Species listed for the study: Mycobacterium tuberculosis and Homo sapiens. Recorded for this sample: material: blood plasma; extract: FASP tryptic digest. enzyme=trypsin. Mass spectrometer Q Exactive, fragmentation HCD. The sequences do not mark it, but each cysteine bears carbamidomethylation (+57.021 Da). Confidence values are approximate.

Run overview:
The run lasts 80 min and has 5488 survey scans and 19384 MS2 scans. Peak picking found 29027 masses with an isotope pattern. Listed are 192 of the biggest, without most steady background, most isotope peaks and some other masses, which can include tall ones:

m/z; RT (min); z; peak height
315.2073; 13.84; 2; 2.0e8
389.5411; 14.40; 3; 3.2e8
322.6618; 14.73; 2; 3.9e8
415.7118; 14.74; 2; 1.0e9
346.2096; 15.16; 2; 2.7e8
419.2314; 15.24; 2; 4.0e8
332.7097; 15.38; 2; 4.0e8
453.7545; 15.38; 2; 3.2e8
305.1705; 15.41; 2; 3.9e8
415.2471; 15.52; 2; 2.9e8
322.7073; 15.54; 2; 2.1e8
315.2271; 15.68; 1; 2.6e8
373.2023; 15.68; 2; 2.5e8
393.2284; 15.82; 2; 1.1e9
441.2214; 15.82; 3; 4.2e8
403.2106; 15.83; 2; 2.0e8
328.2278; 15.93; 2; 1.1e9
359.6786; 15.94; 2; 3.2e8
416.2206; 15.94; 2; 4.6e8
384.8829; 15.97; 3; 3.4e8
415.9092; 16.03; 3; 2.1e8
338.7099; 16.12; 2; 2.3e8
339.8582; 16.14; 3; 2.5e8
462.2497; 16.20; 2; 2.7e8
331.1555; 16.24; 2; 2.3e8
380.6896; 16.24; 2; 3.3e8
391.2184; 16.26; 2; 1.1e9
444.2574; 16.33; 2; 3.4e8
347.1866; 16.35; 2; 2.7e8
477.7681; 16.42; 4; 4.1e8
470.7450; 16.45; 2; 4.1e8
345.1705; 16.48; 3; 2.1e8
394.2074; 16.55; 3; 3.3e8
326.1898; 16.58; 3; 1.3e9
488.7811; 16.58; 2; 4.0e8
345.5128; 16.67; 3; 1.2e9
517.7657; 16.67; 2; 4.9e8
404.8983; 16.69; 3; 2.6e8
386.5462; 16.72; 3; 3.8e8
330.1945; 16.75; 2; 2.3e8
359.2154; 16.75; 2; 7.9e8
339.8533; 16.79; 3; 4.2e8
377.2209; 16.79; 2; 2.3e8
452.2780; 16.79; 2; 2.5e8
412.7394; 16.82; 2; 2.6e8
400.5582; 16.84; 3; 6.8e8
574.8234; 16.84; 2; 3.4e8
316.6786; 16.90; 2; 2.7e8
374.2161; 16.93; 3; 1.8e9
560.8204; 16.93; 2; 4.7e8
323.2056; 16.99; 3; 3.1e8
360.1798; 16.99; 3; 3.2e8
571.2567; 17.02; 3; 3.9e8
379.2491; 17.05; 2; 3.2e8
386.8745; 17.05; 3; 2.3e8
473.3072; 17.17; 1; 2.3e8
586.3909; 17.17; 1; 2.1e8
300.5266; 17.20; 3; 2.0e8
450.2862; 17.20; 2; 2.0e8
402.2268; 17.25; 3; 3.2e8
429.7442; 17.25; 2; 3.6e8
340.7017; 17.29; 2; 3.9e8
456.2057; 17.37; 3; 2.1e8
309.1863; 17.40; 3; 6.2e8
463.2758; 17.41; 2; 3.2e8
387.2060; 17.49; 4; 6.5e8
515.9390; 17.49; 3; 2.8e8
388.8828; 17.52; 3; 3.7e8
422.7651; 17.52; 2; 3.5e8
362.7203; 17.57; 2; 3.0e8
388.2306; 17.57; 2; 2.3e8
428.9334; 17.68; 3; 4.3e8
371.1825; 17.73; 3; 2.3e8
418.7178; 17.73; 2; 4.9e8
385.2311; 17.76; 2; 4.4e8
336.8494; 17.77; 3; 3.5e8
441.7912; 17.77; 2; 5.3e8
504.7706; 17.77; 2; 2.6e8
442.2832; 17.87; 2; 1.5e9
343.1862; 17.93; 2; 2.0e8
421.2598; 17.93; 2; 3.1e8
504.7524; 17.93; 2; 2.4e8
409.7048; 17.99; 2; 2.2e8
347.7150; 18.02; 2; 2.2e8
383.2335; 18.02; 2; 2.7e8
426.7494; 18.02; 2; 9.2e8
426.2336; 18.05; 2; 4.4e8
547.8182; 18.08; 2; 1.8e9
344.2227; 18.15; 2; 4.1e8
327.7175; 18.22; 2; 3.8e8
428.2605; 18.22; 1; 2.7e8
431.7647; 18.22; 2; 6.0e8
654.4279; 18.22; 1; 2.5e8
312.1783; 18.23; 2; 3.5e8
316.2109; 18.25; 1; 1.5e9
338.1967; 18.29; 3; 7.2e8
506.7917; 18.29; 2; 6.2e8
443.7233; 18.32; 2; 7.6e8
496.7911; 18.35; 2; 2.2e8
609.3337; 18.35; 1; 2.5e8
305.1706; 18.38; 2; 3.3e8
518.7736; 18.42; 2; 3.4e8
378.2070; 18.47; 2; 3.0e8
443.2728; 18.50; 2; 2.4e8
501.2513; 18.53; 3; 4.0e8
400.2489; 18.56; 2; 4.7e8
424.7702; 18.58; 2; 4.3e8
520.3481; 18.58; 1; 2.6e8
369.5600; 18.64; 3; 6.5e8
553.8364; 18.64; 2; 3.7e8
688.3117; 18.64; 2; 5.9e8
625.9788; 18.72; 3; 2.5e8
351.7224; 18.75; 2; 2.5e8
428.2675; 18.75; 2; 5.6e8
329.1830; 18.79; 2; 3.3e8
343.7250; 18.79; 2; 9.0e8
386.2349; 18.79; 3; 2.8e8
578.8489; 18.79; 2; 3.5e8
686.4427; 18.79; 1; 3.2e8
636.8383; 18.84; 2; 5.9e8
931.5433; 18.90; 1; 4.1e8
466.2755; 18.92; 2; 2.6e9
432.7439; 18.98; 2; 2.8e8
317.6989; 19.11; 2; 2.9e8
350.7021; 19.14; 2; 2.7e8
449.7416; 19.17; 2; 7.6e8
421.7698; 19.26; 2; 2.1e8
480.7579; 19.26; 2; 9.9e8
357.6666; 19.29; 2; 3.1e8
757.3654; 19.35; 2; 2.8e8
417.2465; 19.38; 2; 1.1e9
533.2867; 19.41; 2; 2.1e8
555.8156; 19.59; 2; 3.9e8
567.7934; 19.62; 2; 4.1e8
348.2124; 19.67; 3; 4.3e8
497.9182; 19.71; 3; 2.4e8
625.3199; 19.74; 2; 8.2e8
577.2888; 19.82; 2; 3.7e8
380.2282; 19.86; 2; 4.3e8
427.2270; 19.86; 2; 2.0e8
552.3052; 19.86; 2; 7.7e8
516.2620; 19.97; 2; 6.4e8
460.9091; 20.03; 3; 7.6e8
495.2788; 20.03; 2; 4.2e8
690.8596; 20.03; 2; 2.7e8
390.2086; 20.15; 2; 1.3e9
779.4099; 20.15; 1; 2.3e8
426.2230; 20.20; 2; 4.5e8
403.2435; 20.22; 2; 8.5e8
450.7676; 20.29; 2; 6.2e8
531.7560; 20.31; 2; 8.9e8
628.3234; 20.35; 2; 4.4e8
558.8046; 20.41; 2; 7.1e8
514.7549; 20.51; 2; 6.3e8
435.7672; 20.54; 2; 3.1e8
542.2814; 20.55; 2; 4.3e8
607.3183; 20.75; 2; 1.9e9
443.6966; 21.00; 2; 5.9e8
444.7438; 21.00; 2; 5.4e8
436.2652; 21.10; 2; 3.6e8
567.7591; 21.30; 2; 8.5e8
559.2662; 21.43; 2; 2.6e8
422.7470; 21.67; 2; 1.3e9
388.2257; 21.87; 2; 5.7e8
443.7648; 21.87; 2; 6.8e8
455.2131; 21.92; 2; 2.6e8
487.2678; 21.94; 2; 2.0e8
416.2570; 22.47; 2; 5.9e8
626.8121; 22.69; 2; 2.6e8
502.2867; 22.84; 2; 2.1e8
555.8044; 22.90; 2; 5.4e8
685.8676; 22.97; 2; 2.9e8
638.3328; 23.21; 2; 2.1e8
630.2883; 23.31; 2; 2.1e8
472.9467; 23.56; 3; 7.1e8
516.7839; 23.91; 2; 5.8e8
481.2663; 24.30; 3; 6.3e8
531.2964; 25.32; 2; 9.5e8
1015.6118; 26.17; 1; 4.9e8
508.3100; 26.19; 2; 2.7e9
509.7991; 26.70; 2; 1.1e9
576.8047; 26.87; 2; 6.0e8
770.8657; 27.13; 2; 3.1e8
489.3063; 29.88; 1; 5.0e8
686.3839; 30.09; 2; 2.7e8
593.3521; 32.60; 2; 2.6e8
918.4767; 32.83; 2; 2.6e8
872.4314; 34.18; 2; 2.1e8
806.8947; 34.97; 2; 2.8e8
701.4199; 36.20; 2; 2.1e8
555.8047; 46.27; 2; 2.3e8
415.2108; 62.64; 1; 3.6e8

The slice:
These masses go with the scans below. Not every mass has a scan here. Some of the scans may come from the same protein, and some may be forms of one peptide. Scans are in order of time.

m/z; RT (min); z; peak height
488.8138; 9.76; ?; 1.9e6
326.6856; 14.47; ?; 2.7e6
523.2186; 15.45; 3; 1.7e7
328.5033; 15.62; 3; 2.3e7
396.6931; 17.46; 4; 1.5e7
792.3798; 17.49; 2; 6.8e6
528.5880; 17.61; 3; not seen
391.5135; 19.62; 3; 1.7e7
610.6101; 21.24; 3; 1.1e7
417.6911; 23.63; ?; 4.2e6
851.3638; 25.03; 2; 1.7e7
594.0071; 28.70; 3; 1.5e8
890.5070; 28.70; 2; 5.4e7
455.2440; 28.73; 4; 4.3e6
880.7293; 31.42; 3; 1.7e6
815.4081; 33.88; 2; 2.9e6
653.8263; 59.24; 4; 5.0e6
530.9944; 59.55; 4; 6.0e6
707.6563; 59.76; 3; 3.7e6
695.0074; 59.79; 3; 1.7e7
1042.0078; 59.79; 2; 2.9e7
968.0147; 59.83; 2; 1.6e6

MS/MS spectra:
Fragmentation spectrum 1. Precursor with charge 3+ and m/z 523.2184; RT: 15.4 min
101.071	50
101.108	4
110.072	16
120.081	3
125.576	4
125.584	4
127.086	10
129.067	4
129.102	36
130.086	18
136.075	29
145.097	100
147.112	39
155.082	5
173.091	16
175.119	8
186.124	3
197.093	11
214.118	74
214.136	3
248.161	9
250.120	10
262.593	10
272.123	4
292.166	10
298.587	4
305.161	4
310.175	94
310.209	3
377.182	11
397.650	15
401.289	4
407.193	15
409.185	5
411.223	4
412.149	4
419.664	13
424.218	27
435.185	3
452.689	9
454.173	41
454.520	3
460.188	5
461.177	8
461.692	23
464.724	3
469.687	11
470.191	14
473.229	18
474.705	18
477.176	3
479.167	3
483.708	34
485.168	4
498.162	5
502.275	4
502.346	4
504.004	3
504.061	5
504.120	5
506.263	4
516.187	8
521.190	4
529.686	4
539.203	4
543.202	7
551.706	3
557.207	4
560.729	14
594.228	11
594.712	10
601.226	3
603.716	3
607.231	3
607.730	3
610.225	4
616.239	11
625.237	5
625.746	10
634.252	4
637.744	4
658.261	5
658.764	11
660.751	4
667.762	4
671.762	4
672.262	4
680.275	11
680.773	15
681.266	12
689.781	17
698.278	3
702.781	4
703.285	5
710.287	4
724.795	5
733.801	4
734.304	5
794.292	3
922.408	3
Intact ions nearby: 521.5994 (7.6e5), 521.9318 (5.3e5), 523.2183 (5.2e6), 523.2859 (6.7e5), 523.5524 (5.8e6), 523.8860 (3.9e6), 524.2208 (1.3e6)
Matches:
1. TAQEGDHGSHVYTK, carrying a calcium ion in place of two protons (+37.947 Da) at an undetermined site | 0.60
Source protein: Alpha-2-macroglobulin (A2M, P01023), if the peptide is right
Interpreted peaks:
101.071,immonium Q
101.108,immonium K
110.072,immonium H
129.102,y(1)-H2O
130.086,y(1)-NH3
136.075,immonium Y
145.097,a(2)
147.112,y(1)
155.082,b(2)-H2O
173.091,b(2)
248.161,y(2)
411.223,y(3)
529.686,b(10)²⁺
625.746,y(11)-NH3²⁺
634.252,y(11)²⁺
660.751,b(12)²⁺
698.278,y(12)²⁺
724.795,y(13)-H2O²⁺
733.801,y(13)²⁺
734.304,y(13)²⁺ 13C

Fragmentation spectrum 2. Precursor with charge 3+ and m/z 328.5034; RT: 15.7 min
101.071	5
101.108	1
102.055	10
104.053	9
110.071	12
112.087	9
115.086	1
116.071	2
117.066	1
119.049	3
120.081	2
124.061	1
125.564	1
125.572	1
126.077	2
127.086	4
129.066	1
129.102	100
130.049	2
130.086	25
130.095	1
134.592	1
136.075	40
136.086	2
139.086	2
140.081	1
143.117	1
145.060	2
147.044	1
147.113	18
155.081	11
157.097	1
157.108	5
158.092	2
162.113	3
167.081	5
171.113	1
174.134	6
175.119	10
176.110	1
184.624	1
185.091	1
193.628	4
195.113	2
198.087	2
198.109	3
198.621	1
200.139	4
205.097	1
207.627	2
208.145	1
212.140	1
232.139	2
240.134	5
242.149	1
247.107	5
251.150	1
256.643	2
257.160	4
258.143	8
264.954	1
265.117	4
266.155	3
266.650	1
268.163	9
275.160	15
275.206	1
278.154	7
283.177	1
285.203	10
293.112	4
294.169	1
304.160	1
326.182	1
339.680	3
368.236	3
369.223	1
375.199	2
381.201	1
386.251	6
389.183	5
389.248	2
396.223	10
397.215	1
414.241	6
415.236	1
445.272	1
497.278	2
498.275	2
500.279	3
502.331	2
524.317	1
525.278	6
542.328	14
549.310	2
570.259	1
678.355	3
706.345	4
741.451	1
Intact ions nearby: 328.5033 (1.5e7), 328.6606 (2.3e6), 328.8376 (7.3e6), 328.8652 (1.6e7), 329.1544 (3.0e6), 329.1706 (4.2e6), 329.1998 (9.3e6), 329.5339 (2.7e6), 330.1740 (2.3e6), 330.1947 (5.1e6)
Matches:
1. RKEYEMK | 0.85
Source protein: Alpha-2-macroglobulin (A2M, P01023) (or a close relative)
Interpreted peaks:
101.108,immonium K
102.055,immonium E
104.053,immonium M
112.087,immonium R-NH3
129.102,y(1)-H2O
130.086,y(1)-NH3
134.592,b(2)-NH3²⁺
136.075,immonium Y
147.113,y(1)
198.621,b(3)-H2O²⁺
207.627,b(3)²⁺
278.154,y(2)
285.203,b(2)
386.251,a(3)
389.183,y(3)-H2O
397.215,b(3)-NH3
414.241,b(3)
570.259,y(4)
678.355,a(5)
706.345,b(5)

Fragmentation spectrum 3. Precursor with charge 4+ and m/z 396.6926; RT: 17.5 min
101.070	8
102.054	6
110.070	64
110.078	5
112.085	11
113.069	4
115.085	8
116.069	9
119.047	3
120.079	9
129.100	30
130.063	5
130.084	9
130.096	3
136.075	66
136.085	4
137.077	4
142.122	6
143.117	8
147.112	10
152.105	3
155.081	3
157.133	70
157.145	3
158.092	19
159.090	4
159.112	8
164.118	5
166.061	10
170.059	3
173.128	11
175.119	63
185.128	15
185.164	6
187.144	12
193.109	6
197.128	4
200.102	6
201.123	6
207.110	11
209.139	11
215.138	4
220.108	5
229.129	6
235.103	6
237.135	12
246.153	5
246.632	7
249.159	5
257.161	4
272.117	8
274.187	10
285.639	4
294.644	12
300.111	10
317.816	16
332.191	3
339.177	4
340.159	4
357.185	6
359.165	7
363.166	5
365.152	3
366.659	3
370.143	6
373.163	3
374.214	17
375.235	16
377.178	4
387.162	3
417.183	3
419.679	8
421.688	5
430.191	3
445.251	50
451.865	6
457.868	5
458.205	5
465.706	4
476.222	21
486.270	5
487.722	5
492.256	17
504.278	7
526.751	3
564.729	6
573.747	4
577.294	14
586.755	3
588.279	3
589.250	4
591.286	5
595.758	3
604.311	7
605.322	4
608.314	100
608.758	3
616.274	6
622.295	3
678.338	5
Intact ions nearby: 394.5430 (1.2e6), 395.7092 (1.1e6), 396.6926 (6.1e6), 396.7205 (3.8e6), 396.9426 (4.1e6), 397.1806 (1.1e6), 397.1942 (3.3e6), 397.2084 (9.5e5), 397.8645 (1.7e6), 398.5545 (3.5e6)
Matches:
1. LVHVEEPHTETVR and a calcium ion in place of two protons (+37.947 Da), position not fixed by the fragments | 0.90
Source protein: Alpha-2-macroglobulin (A2M, P01023)
Interpreted peaks:
102.054,immonium E
110.070,immonium H
112.085,immonium R-NH3
158.092,y(1)-NH3
175.119,y(1)
185.164,a(2)
257.161,y(2)-NH3
274.187,y(2)
373.163,b(6)²⁺
375.235,y(3)
421.688,b(7)²⁺
457.868,y(11)³⁺
458.205,y(11)³⁺ 13C
476.222,y(8)-NH3²⁺
486.270,y(4)-H2O
504.278,y(4)
588.279,a(5)
605.322,y(5)
608.758,y(10)-H2O²⁺
616.274,b(5)

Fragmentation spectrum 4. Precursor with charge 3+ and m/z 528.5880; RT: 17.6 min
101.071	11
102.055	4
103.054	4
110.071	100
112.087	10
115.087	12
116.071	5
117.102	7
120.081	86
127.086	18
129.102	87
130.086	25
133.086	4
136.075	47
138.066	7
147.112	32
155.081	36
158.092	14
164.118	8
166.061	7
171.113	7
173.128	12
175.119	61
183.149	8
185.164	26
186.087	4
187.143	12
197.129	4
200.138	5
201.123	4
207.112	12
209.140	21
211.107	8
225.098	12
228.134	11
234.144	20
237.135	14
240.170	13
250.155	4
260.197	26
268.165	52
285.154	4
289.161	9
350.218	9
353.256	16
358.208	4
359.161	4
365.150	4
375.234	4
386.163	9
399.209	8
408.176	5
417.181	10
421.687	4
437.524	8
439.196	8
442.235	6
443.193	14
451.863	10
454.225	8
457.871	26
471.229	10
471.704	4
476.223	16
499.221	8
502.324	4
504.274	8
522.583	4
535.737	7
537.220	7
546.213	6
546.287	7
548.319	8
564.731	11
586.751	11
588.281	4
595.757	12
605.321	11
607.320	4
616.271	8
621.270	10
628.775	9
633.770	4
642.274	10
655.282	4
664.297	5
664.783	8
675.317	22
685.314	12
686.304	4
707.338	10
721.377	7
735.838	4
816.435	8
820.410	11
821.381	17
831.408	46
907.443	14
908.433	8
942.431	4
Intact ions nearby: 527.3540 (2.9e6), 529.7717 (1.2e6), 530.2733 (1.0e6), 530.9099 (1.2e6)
The same neutral mass as scan 3, in a different charge state and at about the same time. Recurring here: that scan's b(5), b(7)²⁺, y(1), y(3), y(4), y(5) and y(11)³⁺.
Matches:
1. LVHVEEPHTETVR with a calcium ion in place of two protons (+37.947 Da) (unlocalised) | 0.75
Source protein: Alpha-2-macroglobulin (A2M, P01023), if the peptide is right
Interpreted peaks:
102.055,immonium E
110.071,immonium H
112.087,immonium R-NH3
158.092,y(1)-NH3
175.119,y(1)
185.164,a(2)
350.218,b(3)
358.208,y(3)-NH3
375.234,y(3)
421.687,b(7)²⁺
457.871,y(11)³⁺
476.223,y(8)-NH3²⁺
504.274,y(4)
522.583,prec-H2O³⁺
588.281,a(5)
605.321,y(5)
616.271,b(5)
686.304,y(11)²⁺
735.838,y(12)²⁺

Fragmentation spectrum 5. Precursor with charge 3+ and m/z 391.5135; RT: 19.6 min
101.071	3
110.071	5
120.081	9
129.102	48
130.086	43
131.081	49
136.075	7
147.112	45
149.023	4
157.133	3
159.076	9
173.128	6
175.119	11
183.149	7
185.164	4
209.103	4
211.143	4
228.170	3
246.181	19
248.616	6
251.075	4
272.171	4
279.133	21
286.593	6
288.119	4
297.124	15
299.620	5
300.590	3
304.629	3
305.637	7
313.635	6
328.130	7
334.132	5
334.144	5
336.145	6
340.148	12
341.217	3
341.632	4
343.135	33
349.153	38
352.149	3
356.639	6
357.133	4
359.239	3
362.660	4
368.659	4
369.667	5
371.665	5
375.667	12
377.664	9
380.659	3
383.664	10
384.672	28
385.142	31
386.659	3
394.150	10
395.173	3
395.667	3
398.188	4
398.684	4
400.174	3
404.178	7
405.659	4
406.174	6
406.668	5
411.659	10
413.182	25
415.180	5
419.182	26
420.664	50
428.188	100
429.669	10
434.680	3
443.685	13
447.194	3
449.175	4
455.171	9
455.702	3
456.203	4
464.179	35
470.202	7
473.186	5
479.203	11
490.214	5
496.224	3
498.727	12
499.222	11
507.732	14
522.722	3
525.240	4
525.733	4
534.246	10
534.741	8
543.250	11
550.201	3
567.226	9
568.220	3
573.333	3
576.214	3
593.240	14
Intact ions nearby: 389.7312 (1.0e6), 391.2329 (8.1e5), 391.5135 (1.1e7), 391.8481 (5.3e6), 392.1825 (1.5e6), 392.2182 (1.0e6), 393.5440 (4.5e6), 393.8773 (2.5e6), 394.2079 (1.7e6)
Matches: unassigned

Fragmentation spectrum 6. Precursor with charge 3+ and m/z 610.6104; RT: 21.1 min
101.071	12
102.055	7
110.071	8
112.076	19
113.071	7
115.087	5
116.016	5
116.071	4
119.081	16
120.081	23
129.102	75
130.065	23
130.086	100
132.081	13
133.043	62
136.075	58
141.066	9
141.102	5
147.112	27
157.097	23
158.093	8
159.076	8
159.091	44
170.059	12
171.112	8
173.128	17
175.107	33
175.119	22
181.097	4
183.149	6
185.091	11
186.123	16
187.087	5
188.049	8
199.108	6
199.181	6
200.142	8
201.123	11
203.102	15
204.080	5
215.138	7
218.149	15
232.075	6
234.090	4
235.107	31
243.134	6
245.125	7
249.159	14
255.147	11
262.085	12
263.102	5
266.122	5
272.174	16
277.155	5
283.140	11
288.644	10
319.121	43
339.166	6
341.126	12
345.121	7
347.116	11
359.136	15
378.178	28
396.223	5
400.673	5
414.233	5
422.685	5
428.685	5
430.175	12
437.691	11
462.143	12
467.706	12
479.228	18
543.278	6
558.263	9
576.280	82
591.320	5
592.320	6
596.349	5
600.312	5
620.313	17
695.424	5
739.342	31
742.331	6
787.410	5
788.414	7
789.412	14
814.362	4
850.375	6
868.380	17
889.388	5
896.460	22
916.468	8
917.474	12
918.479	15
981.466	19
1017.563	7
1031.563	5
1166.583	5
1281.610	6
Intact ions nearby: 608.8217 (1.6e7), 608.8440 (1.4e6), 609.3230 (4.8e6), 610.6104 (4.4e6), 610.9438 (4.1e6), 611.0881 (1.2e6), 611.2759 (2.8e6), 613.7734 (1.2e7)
Matches:
1. TTCWDGKLEYPTCAK | 0.99
Source protein: Complement factor H (CFH, P08603) (or a close relative)
Interpreted peaks:
102.055,immonium E
129.102,y(1)-H2O
130.086,y(1)-NH3
133.043,immonium C(cam)
136.075,immonium Y
147.112,y(1)
159.091,immonium W
175.107,a(2)
185.091,b(2)-H2O
201.123,y(2)-NH3
203.102,b(2)
218.149,y(2)
288.644,y(5)²⁺
345.121,b(3)-H2O
359.136,internal WDG
378.178,y(3)
414.233,internal DGKL
430.175,internal PTCA
462.143,internal CWD
479.228,y(4)
558.263,y(5)-H2O
576.280,y(5)
739.342,y(6)
814.362,y(13)²⁺
850.375,y(7)-H2O
868.380,y(7)
981.466,y(8)
1166.583,y(10)
1281.610,y(11)

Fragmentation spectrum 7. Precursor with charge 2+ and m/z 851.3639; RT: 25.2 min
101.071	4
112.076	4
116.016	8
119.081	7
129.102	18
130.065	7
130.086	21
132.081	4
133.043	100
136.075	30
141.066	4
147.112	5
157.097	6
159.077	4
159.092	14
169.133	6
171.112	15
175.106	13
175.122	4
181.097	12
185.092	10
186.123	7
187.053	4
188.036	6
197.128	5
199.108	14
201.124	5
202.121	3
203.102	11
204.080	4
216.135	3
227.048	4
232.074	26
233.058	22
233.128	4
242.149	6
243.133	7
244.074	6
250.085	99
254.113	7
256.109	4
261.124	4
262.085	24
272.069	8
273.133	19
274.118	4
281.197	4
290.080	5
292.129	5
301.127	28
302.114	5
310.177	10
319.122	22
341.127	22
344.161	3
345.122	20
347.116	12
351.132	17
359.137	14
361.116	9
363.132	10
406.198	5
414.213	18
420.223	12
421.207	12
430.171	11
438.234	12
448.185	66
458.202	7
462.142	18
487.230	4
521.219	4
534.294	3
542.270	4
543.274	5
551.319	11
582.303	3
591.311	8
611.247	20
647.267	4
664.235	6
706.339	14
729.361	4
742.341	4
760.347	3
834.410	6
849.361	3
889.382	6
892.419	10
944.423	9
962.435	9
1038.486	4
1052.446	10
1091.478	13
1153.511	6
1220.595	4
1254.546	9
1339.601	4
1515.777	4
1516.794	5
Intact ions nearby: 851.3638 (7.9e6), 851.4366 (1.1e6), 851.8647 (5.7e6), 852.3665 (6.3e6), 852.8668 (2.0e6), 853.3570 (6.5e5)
Compared with scan 6, this peptide measures about 128.10 Da lighter. Shared peaks include scan 6's b(2). Moved by the same mass: scan 6's y(3) to 250.085 (y(2) here), y(4) to 351.132 (y(3) here), y(5) to 448.185 (y(4) here), y(6) to 611.247 (y(5) here), y(10) to 1038.486 (y(9) here).
Matches:
1. TTCWDGKLEYPTCA | 0.99
Source protein: Complement factor H (CFH, P08603) (or a close relative)
Interpreted peaks:
133.043,immonium C(cam)
136.075,immonium Y
159.092,immonium W
175.106,a(2)
185.092,b(2)-H2O
203.102,b(2)
232.074,y(2)-H2O
250.085,y(2)
341.127,internal PTC-H2O
345.122,b(3)-H2O
351.132,y(3)
359.137,internal PTC
363.132,b(3)
406.198,internal LEY
430.171,y(4)-H2O
448.185,y(4)
462.142,internal CWD
487.230,internal WDGK
534.294,internal KLEY
611.247,y(5)
664.235,b(5)
849.361,b(7)
944.423,b(8)-H2O
962.435,b(8)
1038.486,y(9)
1091.478,b(9)
1153.511,y(10)
1254.546,b(10)
1339.601,y(11)

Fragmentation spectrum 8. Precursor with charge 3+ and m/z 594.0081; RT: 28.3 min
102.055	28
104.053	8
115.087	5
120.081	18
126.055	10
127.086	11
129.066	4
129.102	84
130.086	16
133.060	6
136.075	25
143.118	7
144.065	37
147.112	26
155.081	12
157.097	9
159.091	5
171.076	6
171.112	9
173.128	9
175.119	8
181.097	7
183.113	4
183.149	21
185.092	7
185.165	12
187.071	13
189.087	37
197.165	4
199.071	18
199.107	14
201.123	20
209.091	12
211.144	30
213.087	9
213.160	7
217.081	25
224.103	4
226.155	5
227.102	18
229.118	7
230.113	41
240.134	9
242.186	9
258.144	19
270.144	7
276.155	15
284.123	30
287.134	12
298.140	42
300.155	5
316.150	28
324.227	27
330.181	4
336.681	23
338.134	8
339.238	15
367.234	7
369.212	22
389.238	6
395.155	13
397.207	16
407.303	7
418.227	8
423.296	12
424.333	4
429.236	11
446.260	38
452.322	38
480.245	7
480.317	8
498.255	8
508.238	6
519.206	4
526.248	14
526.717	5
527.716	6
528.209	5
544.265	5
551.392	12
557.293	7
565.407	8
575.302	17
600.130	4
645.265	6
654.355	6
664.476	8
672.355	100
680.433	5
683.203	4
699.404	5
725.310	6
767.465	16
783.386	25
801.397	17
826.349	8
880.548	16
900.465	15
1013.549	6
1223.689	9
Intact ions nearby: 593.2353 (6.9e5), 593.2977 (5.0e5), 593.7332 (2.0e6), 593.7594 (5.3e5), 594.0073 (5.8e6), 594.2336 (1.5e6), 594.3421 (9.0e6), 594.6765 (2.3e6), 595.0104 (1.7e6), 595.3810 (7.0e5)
Matches:
1. DTVIKPLLVEPEGLEK | 0.99
Source protein: Alpha-2-macroglobulin (A2M, P01023)
Interpreted peaks:
102.055,immonium E
129.102,y(1)-H2O
130.086,y(1)-NH3
147.112,y(1)
189.087,a(2)
199.071,b(2)-H2O
217.081,b(2)
258.144,y(2)-H2O
276.155,y(2)
284.123,internal PEG
298.140,b(3)-H2O
300.155,internal EGL
316.150,b(3)
324.227,internal PLL
336.681,y(6)²⁺
339.238,internal IKP
389.238,y(3)
397.207,internal PEGL
423.296,internal PLLV
429.236,b(4)
446.260,y(4)
452.322,internal IKPL
526.248,internal PEGLE
557.293,y(5)-H2O
575.302,y(5)
672.355,y(6)
767.465,b(7)
783.386,y(7)-H2O
801.397,y(7)
880.548,b(8)
900.465,y(8)
1013.549,y(9)
1223.689,y(11)

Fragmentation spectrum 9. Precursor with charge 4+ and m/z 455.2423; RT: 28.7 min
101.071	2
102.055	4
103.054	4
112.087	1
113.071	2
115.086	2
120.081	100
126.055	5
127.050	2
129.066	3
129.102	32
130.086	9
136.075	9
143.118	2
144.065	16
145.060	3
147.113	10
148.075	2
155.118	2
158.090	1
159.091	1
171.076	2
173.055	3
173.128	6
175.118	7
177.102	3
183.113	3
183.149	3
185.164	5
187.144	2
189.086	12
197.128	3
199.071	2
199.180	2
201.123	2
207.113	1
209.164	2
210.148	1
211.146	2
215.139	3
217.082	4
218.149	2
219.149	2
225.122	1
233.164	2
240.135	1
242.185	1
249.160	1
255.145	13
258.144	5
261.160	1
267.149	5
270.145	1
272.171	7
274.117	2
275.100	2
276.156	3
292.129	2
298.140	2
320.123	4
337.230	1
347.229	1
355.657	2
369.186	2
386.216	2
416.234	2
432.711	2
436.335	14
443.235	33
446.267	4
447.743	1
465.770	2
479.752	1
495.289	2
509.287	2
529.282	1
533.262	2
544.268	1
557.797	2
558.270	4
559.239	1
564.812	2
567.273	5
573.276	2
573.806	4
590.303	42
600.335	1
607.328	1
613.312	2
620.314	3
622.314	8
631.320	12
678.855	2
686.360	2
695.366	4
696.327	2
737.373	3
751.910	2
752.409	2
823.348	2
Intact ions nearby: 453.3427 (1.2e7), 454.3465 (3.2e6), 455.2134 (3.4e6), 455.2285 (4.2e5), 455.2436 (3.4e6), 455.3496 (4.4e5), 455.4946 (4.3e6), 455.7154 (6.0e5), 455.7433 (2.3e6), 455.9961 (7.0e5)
Matches:
1. DTVIKPLLVEPEGLEK, carrying a calcium ion in place of two protons (+37.947 Da) at an undetermined site | 0.40
Source protein: Alpha-2-macroglobulin (A2M, P01023), if the peptide is right
Interpreted peaks:
102.055,immonium E
129.102,y(1)-H2O
130.086,y(1)-NH3
147.113,y(1)
189.086,a(2)
199.071,b(2)-H2O
217.082,b(2)
258.144,y(2)-H2O
276.156,y(2)
298.140,b(3)-H2O
355.657,y(6)²⁺
622.314,y(11)-H2O²⁺
631.320,y(11)²⁺
686.360,y(12)-H2O²⁺
695.366,y(12)²⁺
751.910,y(13)²⁺
752.409,y(13)²⁺ 13C

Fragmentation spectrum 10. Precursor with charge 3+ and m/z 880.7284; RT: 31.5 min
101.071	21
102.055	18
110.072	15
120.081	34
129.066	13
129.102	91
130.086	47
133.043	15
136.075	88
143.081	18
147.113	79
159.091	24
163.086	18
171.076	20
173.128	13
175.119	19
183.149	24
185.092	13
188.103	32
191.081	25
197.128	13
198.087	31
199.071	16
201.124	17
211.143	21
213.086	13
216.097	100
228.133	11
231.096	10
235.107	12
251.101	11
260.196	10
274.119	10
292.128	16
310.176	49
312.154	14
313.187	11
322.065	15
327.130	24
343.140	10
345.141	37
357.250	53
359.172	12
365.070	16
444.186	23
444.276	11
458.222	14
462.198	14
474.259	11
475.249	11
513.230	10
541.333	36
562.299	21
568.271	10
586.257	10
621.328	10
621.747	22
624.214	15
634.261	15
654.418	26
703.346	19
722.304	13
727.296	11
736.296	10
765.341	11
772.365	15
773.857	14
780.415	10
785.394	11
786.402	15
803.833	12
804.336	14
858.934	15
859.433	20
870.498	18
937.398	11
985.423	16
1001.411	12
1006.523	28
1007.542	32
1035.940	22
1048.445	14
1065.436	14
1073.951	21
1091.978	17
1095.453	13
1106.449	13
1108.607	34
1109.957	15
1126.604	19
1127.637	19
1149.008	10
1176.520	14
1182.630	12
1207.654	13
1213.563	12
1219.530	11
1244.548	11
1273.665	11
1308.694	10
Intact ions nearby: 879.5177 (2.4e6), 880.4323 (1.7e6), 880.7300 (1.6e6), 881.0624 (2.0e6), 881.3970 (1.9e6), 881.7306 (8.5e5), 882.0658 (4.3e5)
Matches:
1. NTEILTGSWSDQTYPEGTQAIYK with a calcium ion in place of two protons (+37.947 Da); the site is not settled | 0.40
Source protein: Complement factor H (CFH, P08603), if the peptide is right
Interpreted peaks:
101.071,immonium Q
102.055,immonium E
129.102,y(1)-H2O
130.086,y(1)-NH3
136.075,immonium Y
147.113,y(1)
159.091,immonium W
188.103,a(2)
198.087,b(2)-H2O
199.071,b(2)-NH3
216.097,b(2)
310.176,y(2)
313.187,internal QAI
327.130,b(3)-H2O
345.141,b(3)
458.222,b(4)
513.230,internal PEGTQ
780.415,y(7)
1006.523,y(9)
1091.978,y(19)²⁺

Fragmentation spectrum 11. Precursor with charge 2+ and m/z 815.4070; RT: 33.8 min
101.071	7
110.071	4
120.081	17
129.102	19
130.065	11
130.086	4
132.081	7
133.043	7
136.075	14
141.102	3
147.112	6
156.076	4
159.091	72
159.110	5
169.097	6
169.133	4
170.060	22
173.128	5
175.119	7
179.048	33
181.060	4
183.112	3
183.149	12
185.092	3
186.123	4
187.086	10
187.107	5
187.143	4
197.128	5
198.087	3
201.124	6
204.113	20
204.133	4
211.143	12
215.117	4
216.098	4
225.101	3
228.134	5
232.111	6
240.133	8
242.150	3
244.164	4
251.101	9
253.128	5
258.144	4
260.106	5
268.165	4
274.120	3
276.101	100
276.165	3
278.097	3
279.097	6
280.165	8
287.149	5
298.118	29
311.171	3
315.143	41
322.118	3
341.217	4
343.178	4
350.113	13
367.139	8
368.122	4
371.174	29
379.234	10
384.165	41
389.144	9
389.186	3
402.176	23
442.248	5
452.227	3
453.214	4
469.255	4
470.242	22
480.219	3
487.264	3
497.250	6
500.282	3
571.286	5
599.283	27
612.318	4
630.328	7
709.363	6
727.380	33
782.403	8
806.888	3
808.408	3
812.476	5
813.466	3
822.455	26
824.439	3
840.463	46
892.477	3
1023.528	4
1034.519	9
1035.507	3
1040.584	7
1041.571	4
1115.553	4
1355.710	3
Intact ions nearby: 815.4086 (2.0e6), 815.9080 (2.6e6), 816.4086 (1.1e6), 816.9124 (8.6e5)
Matches:
1. WQSIPLCVEKIPC | 0.99
Source protein: Complement factor H (CFH, P08603)
Interpreted peaks:
101.071,immonium Q
133.043,immonium C(cam)
159.091,immonium W
179.048,y(1)
276.101,y(2)
287.149,a(2)
298.118,b(2)-NH3
315.143,b(2)
371.174,y(3)-H2O
384.165,b(3)-H2O
389.186,y(3)
402.176,b(3)
453.214,y(7)²⁺
470.242,internal PLCV
497.250,b(4)-H2O
599.283,internal PLCVE
612.318,b(5)
727.380,y(6)-H2O
806.888,prec-NH3²⁺
1115.553,y(9)

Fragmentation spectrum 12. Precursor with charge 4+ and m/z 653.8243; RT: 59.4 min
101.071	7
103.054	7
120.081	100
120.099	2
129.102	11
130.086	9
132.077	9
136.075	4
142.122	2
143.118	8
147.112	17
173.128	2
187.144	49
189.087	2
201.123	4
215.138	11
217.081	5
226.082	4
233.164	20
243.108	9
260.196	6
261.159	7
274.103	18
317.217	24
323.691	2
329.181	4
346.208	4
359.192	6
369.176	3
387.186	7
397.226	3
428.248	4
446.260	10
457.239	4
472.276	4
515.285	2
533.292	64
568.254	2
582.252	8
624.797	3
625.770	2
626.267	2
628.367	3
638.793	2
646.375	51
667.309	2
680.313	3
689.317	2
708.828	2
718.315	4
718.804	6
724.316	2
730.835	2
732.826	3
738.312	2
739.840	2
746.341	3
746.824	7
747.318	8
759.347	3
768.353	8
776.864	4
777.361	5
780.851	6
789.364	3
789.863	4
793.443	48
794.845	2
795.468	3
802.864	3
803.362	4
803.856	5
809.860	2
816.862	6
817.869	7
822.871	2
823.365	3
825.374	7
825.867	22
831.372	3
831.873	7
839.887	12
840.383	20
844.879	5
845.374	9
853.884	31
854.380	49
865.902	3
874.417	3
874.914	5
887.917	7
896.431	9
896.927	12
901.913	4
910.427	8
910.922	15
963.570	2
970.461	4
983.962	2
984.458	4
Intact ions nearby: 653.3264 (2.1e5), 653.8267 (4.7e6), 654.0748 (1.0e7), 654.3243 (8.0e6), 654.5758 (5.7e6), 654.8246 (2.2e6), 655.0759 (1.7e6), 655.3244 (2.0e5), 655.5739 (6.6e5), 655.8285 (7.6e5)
Matches:
1. TLNQPDSQLQLTTGNGLFLSEGLK with a calcium ion in place of two protons (+37.947 Da) (unlocalised) | 0.40
Source protein: Alpha-1-antitrypsin (SERPINA1, P01009), if the peptide is right
Interpreted peaks:
101.071,immonium Q
120.081,immonium F
129.102,y(1)-H2O
130.086,y(1)-NH3
147.112,y(1)
173.128,internal LS-CO
187.144,a(2)
189.087,internal SE-CO
201.123,internal LS
215.138,b(2)
217.081,internal SE
233.164,internal LF-CO
243.108,internal NQ
260.196,y(2)
261.159,internal LF
274.103,internal SEG
317.217,y(3)
323.691,y(6)²⁺
329.181,b(3)
387.186,internal LSEG
397.226,y(7)²⁺
428.248,y(4)-H2O
446.260,y(4)
457.239,b(4)
515.285,y(5)-H2O
533.292,y(5)
628.367,y(6)-H2O
646.375,y(6)
793.443,y(7)

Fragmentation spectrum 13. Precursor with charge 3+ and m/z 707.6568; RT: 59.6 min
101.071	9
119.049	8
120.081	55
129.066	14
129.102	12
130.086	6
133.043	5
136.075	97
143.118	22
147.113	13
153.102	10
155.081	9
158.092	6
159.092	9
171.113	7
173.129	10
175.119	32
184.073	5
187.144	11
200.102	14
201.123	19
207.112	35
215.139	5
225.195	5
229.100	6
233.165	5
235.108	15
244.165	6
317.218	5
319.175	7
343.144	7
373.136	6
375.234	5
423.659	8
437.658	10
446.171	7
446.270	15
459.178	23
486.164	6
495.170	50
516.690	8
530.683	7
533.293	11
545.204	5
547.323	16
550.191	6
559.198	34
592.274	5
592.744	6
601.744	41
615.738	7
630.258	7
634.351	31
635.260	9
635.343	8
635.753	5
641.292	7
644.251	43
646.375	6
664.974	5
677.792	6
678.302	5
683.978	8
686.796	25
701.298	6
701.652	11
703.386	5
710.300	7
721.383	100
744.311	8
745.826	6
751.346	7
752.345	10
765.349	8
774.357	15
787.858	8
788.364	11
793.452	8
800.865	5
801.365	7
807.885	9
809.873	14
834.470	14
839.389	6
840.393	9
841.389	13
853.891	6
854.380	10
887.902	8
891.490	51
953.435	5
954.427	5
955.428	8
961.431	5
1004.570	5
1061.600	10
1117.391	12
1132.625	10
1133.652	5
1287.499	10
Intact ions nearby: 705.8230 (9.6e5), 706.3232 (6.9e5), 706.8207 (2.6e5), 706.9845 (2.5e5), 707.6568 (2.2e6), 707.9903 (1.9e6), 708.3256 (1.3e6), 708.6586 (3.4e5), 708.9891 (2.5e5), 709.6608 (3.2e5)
Matches:
1. AGAFCLSEDAGLGISSTASLR plus a calcium ion in place of two protons (+37.947 Da), site not determined | 0.90
Source protein: Alpha-2-macroglobulin (A2M, P01023) (or a close relative)
Interpreted peaks:
101.071,a(2)
120.081,immonium F
129.066,b(2)
133.043,immonium C(cam)
158.092,y(1)-NH3
175.119,y(1)
200.102,b(3)
375.234,y(3)
446.270,y(4)
547.323,y(5)
634.351,y(6)
641.292,y(18)³⁺
664.974,y(19)³⁺
683.978,y(20)³⁺
701.652,prec-H2O³⁺
721.383,y(7)
751.346,y(15)²⁺
807.885,y(16)²⁺
834.470,y(8)
887.902,y(17)²⁺
891.490,y(9)
961.431,y(18)²⁺
1004.570,y(10)
1061.600,y(11)
1117.391,b(11)
1132.625,y(12)
1287.499,b(13)

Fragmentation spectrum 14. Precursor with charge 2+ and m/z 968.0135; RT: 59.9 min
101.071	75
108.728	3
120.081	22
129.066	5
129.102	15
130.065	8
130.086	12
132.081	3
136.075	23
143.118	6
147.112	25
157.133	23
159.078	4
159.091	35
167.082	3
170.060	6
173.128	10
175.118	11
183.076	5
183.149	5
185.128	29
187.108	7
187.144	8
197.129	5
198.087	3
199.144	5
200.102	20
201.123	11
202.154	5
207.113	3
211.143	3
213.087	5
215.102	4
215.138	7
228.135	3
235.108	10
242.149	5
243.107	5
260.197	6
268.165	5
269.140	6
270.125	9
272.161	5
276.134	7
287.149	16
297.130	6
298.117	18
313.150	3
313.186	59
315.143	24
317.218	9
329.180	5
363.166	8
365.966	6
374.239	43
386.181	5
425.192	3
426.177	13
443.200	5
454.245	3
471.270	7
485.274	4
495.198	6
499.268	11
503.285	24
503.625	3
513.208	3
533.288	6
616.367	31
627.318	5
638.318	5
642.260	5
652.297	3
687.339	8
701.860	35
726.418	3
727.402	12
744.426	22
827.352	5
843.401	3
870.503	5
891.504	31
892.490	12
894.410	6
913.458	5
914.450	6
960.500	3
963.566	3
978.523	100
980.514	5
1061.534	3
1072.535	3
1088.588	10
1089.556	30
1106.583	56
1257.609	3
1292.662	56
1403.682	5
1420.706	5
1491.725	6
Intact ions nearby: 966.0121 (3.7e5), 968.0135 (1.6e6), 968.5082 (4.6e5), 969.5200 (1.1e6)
Matches:
1. GNRIAQWQSFQLEGGLK selected as M+3 | 0.99
Source protein: Alpha-2-macroglobulin (A2M, P01023)
Interpreted peaks:
101.071,immonium Q
120.081,immonium F
129.102,y(1)-H2O
130.086,y(1)-NH3
147.112,y(1)
157.133,internal IA-CO
159.091,immonium W
185.128,internal IA
200.102,internal AQ
207.113,internal SF-CO
228.135,internal GGL
235.108,internal SF
242.149,internal QL
260.197,y(2)
276.134,internal FQ
287.149,internal QW-CO
313.186,internal IAQ
315.143,internal QW
317.218,y(3)
363.166,internal QSF
374.239,y(4)
386.181,internal AQW
443.200,internal QWQ
485.274,y(5)-H2O
499.268,internal IAQW
503.285,y(5)
616.367,y(6)
638.318,y(11)-NH3²⁺
701.860,y(12)-H2O²⁺
726.418,y(7)-H2O
727.402,y(7)-NH3
744.426,y(7)
978.523,y(9)
1089.556,y(10)-NH3
1106.583,y(10)
1292.662,y(11)
1403.682,y(12)-NH3

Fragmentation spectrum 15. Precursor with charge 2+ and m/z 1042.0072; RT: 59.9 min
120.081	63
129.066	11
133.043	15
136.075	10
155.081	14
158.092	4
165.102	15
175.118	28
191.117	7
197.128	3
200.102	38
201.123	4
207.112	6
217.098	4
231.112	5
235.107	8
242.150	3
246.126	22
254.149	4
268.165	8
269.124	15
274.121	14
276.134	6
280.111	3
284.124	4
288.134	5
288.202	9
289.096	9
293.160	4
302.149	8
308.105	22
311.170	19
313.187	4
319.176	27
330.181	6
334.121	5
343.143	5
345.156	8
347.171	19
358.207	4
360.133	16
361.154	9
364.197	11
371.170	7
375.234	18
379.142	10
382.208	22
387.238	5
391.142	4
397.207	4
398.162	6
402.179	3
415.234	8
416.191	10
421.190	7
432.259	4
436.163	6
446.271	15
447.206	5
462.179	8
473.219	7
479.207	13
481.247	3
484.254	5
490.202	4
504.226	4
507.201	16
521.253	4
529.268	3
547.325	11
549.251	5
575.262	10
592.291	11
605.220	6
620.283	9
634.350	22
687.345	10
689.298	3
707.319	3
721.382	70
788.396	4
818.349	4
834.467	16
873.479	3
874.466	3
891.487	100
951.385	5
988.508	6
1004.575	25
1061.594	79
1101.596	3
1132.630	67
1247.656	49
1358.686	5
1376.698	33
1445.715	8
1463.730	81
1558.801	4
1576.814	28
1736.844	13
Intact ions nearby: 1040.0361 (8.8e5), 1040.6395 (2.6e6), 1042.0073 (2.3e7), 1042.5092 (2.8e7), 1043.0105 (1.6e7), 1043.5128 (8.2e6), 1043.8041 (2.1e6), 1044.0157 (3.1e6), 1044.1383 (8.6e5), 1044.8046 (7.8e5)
Relative to scan 13, this peptide measures about 37.95 Da lighter. Shared peaks include that scan's y(4), y(6), y(7), y(8), y(9), y(10), y(11) and y(12).
Matches:
1. AGAFCLSEDAGLGISSTASLR | 0.99
Source protein: Alpha-2-macroglobulin (A2M, P01023) (or a close relative)
Interpreted peaks:
120.081,immonium F
129.066,b(2)
133.043,immonium C(cam)
158.092,y(1)-NH3
175.118,y(1)
200.102,b(3)
201.123,internal LS
242.150,internal AGL
246.126,internal CL-CO
274.121,internal CL
276.134,internal GAF
280.111,internal FC-CO
288.202,y(2)
308.105,internal FC
319.176,a(4)
343.143,internal CLS-H2O
347.171,b(4)
358.207,y(3)-NH3
361.154,internal CLS
375.234,y(3)
379.142,internal AFC
421.190,internal FCL
436.163,internal GAFC
446.271,y(4)
479.207,a(5)
507.201,b(5)
592.291,a(6)
620.283,b(6)
634.350,y(6)
707.319,b(7)
721.382,y(7)
818.349,b(8)-H2O
834.467,y(8)
873.479,y(9)-H2O
874.466,y(9)-NH3
891.487,y(9)
951.385,b(9)
1004.575,y(10)
1061.594,y(11)
1132.630,y(12)
1247.656,y(13)
1358.686,y(14)-H2O
1376.698,y(14)
1445.715,y(15)-H2O
1463.730,y(15)
1558.801,y(16)-H2O
1576.814,y(16)
1736.844,y(17)

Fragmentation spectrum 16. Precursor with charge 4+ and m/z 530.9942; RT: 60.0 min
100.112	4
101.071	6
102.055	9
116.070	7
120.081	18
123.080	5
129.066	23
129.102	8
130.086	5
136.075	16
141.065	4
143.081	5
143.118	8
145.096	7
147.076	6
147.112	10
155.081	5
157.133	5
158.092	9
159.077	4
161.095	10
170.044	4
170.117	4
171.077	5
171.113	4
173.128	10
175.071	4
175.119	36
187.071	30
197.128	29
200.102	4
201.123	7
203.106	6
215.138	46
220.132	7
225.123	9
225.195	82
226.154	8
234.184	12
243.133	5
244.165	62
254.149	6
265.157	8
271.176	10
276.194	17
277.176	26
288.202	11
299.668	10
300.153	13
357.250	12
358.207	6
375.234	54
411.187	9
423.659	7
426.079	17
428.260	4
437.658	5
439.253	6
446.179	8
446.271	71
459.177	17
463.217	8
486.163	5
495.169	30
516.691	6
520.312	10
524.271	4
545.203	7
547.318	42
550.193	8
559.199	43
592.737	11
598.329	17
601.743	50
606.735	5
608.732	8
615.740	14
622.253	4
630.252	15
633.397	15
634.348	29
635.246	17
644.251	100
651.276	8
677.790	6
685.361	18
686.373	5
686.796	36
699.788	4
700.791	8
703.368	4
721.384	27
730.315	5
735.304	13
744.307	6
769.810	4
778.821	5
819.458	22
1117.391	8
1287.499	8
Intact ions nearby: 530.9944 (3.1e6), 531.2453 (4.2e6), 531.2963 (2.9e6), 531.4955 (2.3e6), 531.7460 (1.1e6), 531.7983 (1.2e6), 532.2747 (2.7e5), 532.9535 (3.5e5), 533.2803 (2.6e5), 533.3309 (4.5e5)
Same neutral mass as scan 13, at another charge and at about the same time. Recurring here: scan 13's b(11), b(13), y(1), y(3), y(4), y(5), y(6) and y(7).
Matches:
1. AGAFCLSEDAGLGISSTASLR, carrying a calcium ion in place of two protons (+37.947 Da) at an undetermined site | 0.90
Source protein: Alpha-2-macroglobulin (A2M, P01023) (or a close relative)
Interpreted peaks:
101.071,a(2)
120.081,immonium F
129.066,b(2)
158.092,y(1)-NH3
175.119,y(1)
200.102,b(3)
265.157,y(5)-H2O²⁺
271.176,y(2)-NH3
288.202,y(2)
358.207,y(3)-NH3
375.234,y(3)
428.260,y(4)-H2O
446.271,y(4)
547.318,y(5)
634.348,y(6)
703.368,y(7)-H2O
721.384,y(7)
1117.391,b(11)
1287.499,b(13)

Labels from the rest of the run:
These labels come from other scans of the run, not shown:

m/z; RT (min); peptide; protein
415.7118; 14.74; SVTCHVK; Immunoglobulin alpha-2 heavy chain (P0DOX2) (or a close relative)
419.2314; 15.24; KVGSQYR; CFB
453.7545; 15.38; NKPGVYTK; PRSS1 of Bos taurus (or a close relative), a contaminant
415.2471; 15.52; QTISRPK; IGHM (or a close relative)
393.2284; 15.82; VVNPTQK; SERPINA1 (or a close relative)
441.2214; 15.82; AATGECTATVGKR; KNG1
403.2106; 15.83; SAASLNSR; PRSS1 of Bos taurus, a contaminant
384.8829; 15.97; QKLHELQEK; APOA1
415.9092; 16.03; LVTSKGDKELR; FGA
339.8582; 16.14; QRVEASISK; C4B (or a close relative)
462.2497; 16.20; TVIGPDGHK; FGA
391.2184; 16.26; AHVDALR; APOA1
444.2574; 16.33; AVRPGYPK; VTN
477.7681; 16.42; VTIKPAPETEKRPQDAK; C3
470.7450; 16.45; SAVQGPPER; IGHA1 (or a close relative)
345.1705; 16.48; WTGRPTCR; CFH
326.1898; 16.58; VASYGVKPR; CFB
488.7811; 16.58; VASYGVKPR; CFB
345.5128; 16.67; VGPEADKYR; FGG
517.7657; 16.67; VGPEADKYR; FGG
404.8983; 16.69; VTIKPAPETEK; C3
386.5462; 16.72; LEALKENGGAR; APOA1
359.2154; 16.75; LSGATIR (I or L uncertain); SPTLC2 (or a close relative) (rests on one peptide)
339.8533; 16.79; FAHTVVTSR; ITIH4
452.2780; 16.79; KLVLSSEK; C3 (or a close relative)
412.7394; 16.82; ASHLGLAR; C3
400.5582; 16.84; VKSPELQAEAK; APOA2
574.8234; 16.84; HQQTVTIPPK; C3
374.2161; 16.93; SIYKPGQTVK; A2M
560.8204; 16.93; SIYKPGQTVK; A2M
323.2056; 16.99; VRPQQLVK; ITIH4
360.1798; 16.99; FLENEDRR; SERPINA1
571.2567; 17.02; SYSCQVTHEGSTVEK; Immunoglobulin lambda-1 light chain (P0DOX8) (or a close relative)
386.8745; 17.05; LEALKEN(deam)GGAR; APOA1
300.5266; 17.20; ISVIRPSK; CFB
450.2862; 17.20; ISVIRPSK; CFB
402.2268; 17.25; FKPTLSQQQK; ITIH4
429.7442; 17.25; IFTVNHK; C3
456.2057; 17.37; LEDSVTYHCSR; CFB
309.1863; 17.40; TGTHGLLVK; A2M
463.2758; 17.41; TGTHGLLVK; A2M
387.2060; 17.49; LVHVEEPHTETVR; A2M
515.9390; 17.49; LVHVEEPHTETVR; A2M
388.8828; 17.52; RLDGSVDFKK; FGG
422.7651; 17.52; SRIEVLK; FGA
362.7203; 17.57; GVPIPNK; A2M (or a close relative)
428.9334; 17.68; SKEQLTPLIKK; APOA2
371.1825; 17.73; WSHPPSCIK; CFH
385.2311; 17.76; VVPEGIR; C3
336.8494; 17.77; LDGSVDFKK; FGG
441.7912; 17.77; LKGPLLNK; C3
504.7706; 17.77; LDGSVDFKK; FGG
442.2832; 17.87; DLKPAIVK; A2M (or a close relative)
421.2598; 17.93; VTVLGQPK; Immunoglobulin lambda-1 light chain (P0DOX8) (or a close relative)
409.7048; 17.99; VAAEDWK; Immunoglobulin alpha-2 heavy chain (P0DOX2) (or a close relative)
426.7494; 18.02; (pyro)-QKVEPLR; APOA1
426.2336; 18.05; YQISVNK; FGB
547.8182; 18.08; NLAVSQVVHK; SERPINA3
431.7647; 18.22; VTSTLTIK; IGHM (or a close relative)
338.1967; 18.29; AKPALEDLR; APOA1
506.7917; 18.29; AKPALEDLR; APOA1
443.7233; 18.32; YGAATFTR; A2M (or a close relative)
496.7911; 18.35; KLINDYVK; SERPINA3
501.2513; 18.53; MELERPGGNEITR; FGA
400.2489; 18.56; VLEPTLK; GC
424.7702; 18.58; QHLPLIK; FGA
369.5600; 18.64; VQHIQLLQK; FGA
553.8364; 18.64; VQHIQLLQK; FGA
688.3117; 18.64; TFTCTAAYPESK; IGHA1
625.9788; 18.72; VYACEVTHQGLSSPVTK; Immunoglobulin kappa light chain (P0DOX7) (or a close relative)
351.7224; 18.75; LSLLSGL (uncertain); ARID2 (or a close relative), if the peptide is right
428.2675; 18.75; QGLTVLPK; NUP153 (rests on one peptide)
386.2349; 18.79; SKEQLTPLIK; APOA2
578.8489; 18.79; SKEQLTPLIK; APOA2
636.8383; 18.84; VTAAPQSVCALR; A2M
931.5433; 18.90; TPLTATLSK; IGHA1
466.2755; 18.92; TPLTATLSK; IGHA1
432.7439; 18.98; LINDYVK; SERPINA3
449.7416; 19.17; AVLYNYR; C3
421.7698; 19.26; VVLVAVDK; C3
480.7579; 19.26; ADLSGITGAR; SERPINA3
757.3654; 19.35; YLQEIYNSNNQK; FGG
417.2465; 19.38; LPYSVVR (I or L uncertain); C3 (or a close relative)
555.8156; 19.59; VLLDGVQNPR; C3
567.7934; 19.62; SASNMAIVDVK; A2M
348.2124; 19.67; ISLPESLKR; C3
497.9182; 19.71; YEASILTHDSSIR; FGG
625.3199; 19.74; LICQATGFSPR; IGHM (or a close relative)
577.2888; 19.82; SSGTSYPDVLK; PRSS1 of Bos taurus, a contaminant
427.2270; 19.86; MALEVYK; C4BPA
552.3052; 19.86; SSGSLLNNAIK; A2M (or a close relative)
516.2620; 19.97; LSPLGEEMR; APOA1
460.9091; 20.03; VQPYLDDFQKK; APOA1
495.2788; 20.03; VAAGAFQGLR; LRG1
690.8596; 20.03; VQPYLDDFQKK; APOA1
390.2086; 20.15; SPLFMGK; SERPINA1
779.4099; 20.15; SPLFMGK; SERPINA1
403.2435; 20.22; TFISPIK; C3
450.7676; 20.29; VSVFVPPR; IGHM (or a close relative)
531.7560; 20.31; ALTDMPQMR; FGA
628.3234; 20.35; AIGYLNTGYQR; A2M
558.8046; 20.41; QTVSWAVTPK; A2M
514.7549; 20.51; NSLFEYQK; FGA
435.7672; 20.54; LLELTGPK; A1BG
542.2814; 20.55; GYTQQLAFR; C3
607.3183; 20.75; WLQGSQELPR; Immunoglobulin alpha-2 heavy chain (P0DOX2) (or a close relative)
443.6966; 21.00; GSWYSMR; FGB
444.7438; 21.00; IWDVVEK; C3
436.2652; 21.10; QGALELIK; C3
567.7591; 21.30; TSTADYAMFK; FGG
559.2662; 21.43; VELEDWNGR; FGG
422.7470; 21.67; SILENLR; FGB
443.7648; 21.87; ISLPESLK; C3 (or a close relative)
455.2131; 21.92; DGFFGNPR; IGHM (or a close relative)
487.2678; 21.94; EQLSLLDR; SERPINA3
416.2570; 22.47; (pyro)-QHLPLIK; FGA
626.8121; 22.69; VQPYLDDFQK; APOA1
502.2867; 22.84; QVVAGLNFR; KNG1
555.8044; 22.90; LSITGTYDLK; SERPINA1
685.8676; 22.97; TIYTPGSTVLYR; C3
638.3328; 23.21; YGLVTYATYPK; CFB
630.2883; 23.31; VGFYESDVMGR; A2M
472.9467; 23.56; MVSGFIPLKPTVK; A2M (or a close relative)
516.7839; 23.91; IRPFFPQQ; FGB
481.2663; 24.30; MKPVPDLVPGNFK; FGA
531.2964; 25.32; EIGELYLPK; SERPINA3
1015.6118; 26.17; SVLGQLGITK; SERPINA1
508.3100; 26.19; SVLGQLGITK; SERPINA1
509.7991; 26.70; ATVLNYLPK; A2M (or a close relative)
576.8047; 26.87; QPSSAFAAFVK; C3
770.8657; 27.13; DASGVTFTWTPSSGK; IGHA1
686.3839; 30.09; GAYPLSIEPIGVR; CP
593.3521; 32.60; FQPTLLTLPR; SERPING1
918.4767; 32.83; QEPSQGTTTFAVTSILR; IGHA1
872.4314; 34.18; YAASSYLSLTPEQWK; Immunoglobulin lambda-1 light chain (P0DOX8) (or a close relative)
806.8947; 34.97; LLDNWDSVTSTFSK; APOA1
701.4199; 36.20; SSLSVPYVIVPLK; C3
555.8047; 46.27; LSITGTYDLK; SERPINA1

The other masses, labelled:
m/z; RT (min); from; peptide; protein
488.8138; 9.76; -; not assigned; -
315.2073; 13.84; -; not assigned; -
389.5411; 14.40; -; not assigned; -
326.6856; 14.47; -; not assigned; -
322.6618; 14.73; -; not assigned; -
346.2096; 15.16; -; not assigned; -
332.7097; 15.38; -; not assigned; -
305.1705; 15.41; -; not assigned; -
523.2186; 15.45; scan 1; TAQEGDHGSHVYTK plus a calcium ion in place of two protons (+37.947 Da), site not determined (uncertain); A2M, if the peptide is right
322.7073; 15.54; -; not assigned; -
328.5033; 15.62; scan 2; RKEYEMK; A2M (or a close relative)
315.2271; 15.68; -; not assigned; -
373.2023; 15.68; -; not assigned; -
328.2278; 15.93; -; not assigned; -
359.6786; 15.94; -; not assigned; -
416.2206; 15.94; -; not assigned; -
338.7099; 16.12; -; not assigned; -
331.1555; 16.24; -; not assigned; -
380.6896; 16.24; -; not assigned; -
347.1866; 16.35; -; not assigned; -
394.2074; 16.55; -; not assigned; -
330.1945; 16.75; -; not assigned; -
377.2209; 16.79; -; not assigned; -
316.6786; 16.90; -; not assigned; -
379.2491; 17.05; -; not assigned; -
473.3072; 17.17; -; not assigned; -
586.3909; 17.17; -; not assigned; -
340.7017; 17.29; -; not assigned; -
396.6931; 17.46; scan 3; LVHVEEPHTETVR + a calcium ion in place of two protons (+37.947 Da) (site open); A2M
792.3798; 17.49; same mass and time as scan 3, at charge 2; LVHVEEPHTETVR with a calcium ion in place of two protons (+37.947 Da) (unlocalised); A2M
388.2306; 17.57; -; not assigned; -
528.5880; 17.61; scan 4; LVHVEEPHTETVR with a calcium ion in place of two protons (+37.947 Da) (unlocalised) (uncertain); A2M, if the peptide is right
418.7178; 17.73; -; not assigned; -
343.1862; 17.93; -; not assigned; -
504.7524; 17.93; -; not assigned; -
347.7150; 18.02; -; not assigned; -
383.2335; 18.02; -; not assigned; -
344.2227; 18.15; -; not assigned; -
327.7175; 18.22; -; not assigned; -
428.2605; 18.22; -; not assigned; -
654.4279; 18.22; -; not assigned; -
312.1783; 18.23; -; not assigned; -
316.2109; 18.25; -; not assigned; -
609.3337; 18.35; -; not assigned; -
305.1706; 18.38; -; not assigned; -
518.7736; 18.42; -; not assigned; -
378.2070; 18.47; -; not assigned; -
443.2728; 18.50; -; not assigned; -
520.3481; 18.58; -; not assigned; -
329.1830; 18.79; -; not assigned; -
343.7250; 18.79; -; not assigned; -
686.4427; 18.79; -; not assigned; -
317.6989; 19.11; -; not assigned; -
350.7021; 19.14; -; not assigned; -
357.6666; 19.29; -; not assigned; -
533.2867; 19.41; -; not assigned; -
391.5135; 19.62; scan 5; not assigned; -
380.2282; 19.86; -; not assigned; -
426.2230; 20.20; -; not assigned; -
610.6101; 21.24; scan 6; TTCWDGKLEYPTCAK; CFH (or a close relative)
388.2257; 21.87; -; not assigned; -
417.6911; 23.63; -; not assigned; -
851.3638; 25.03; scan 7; TTCWDGKLEYPTCA; CFH (or a close relative)
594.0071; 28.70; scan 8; DTVIKPLLVEPEGLEK; A2M
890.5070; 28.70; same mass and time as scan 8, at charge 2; DTVIKPLLVEPEGLEK; A2M
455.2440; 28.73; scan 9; DTVIKPLLVEPEGLEK with a calcium ion in place of two protons (+37.947 Da); the site is not settled (only a guess); A2M, if the peptide is right
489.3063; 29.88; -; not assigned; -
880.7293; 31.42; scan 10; NTEILTGSWSDQTYPEGTQAIYK + a calcium ion in place of two protons (+37.947 Da) (site open) (only a guess); CFH, if the peptide is right
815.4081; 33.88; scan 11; WQSIPLCVEKIPC; CFH
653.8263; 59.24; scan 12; TLNQPDSQLQLTTGNGLFLSEGLK plus a calcium ion in place of two protons (+37.947 Da), site not determined (only a guess); SERPINA1, if the peptide is right
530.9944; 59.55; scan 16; AGAFCLSEDAGLGISSTASLR with a calcium ion in place of two protons (+37.947 Da); the site is not settled; A2M (or a close relative)
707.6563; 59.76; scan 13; AGAFCLSEDAGLGISSTASLR and a calcium ion in place of two protons (+37.947 Da), position not fixed by the fragments; A2M (or a close relative)
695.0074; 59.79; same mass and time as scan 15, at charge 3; AGAFCLSEDAGLGISSTASLR; A2M (or a close relative)
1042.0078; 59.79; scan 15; AGAFCLSEDAGLGISSTASLR; A2M (or a close relative)
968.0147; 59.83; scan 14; GNRIAQWQSFQLEGGLK selected as M+3; A2M
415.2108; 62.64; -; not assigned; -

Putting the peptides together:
- Scans 2, 3, 8, 13, 14, 15 and 16: 5 peptides of Alpha-2-macroglobulin (A2M, P01023). These scans cover residues 172-188, 313-319, 720-732, 767-787 and 897-912 of its 1474 residues. 2 of the peptides could also come from a close relative. Scans 1, 4 and 9 may belong here too.
- Scans 6, 7 and 11: 3 peptides of Complement factor H (CFH, P08603). These scans cover residues 858-870 and 1216-1230 of its 1231 residues. 2 of the peptides could also come from a close relative. Scan 10 may belong here too.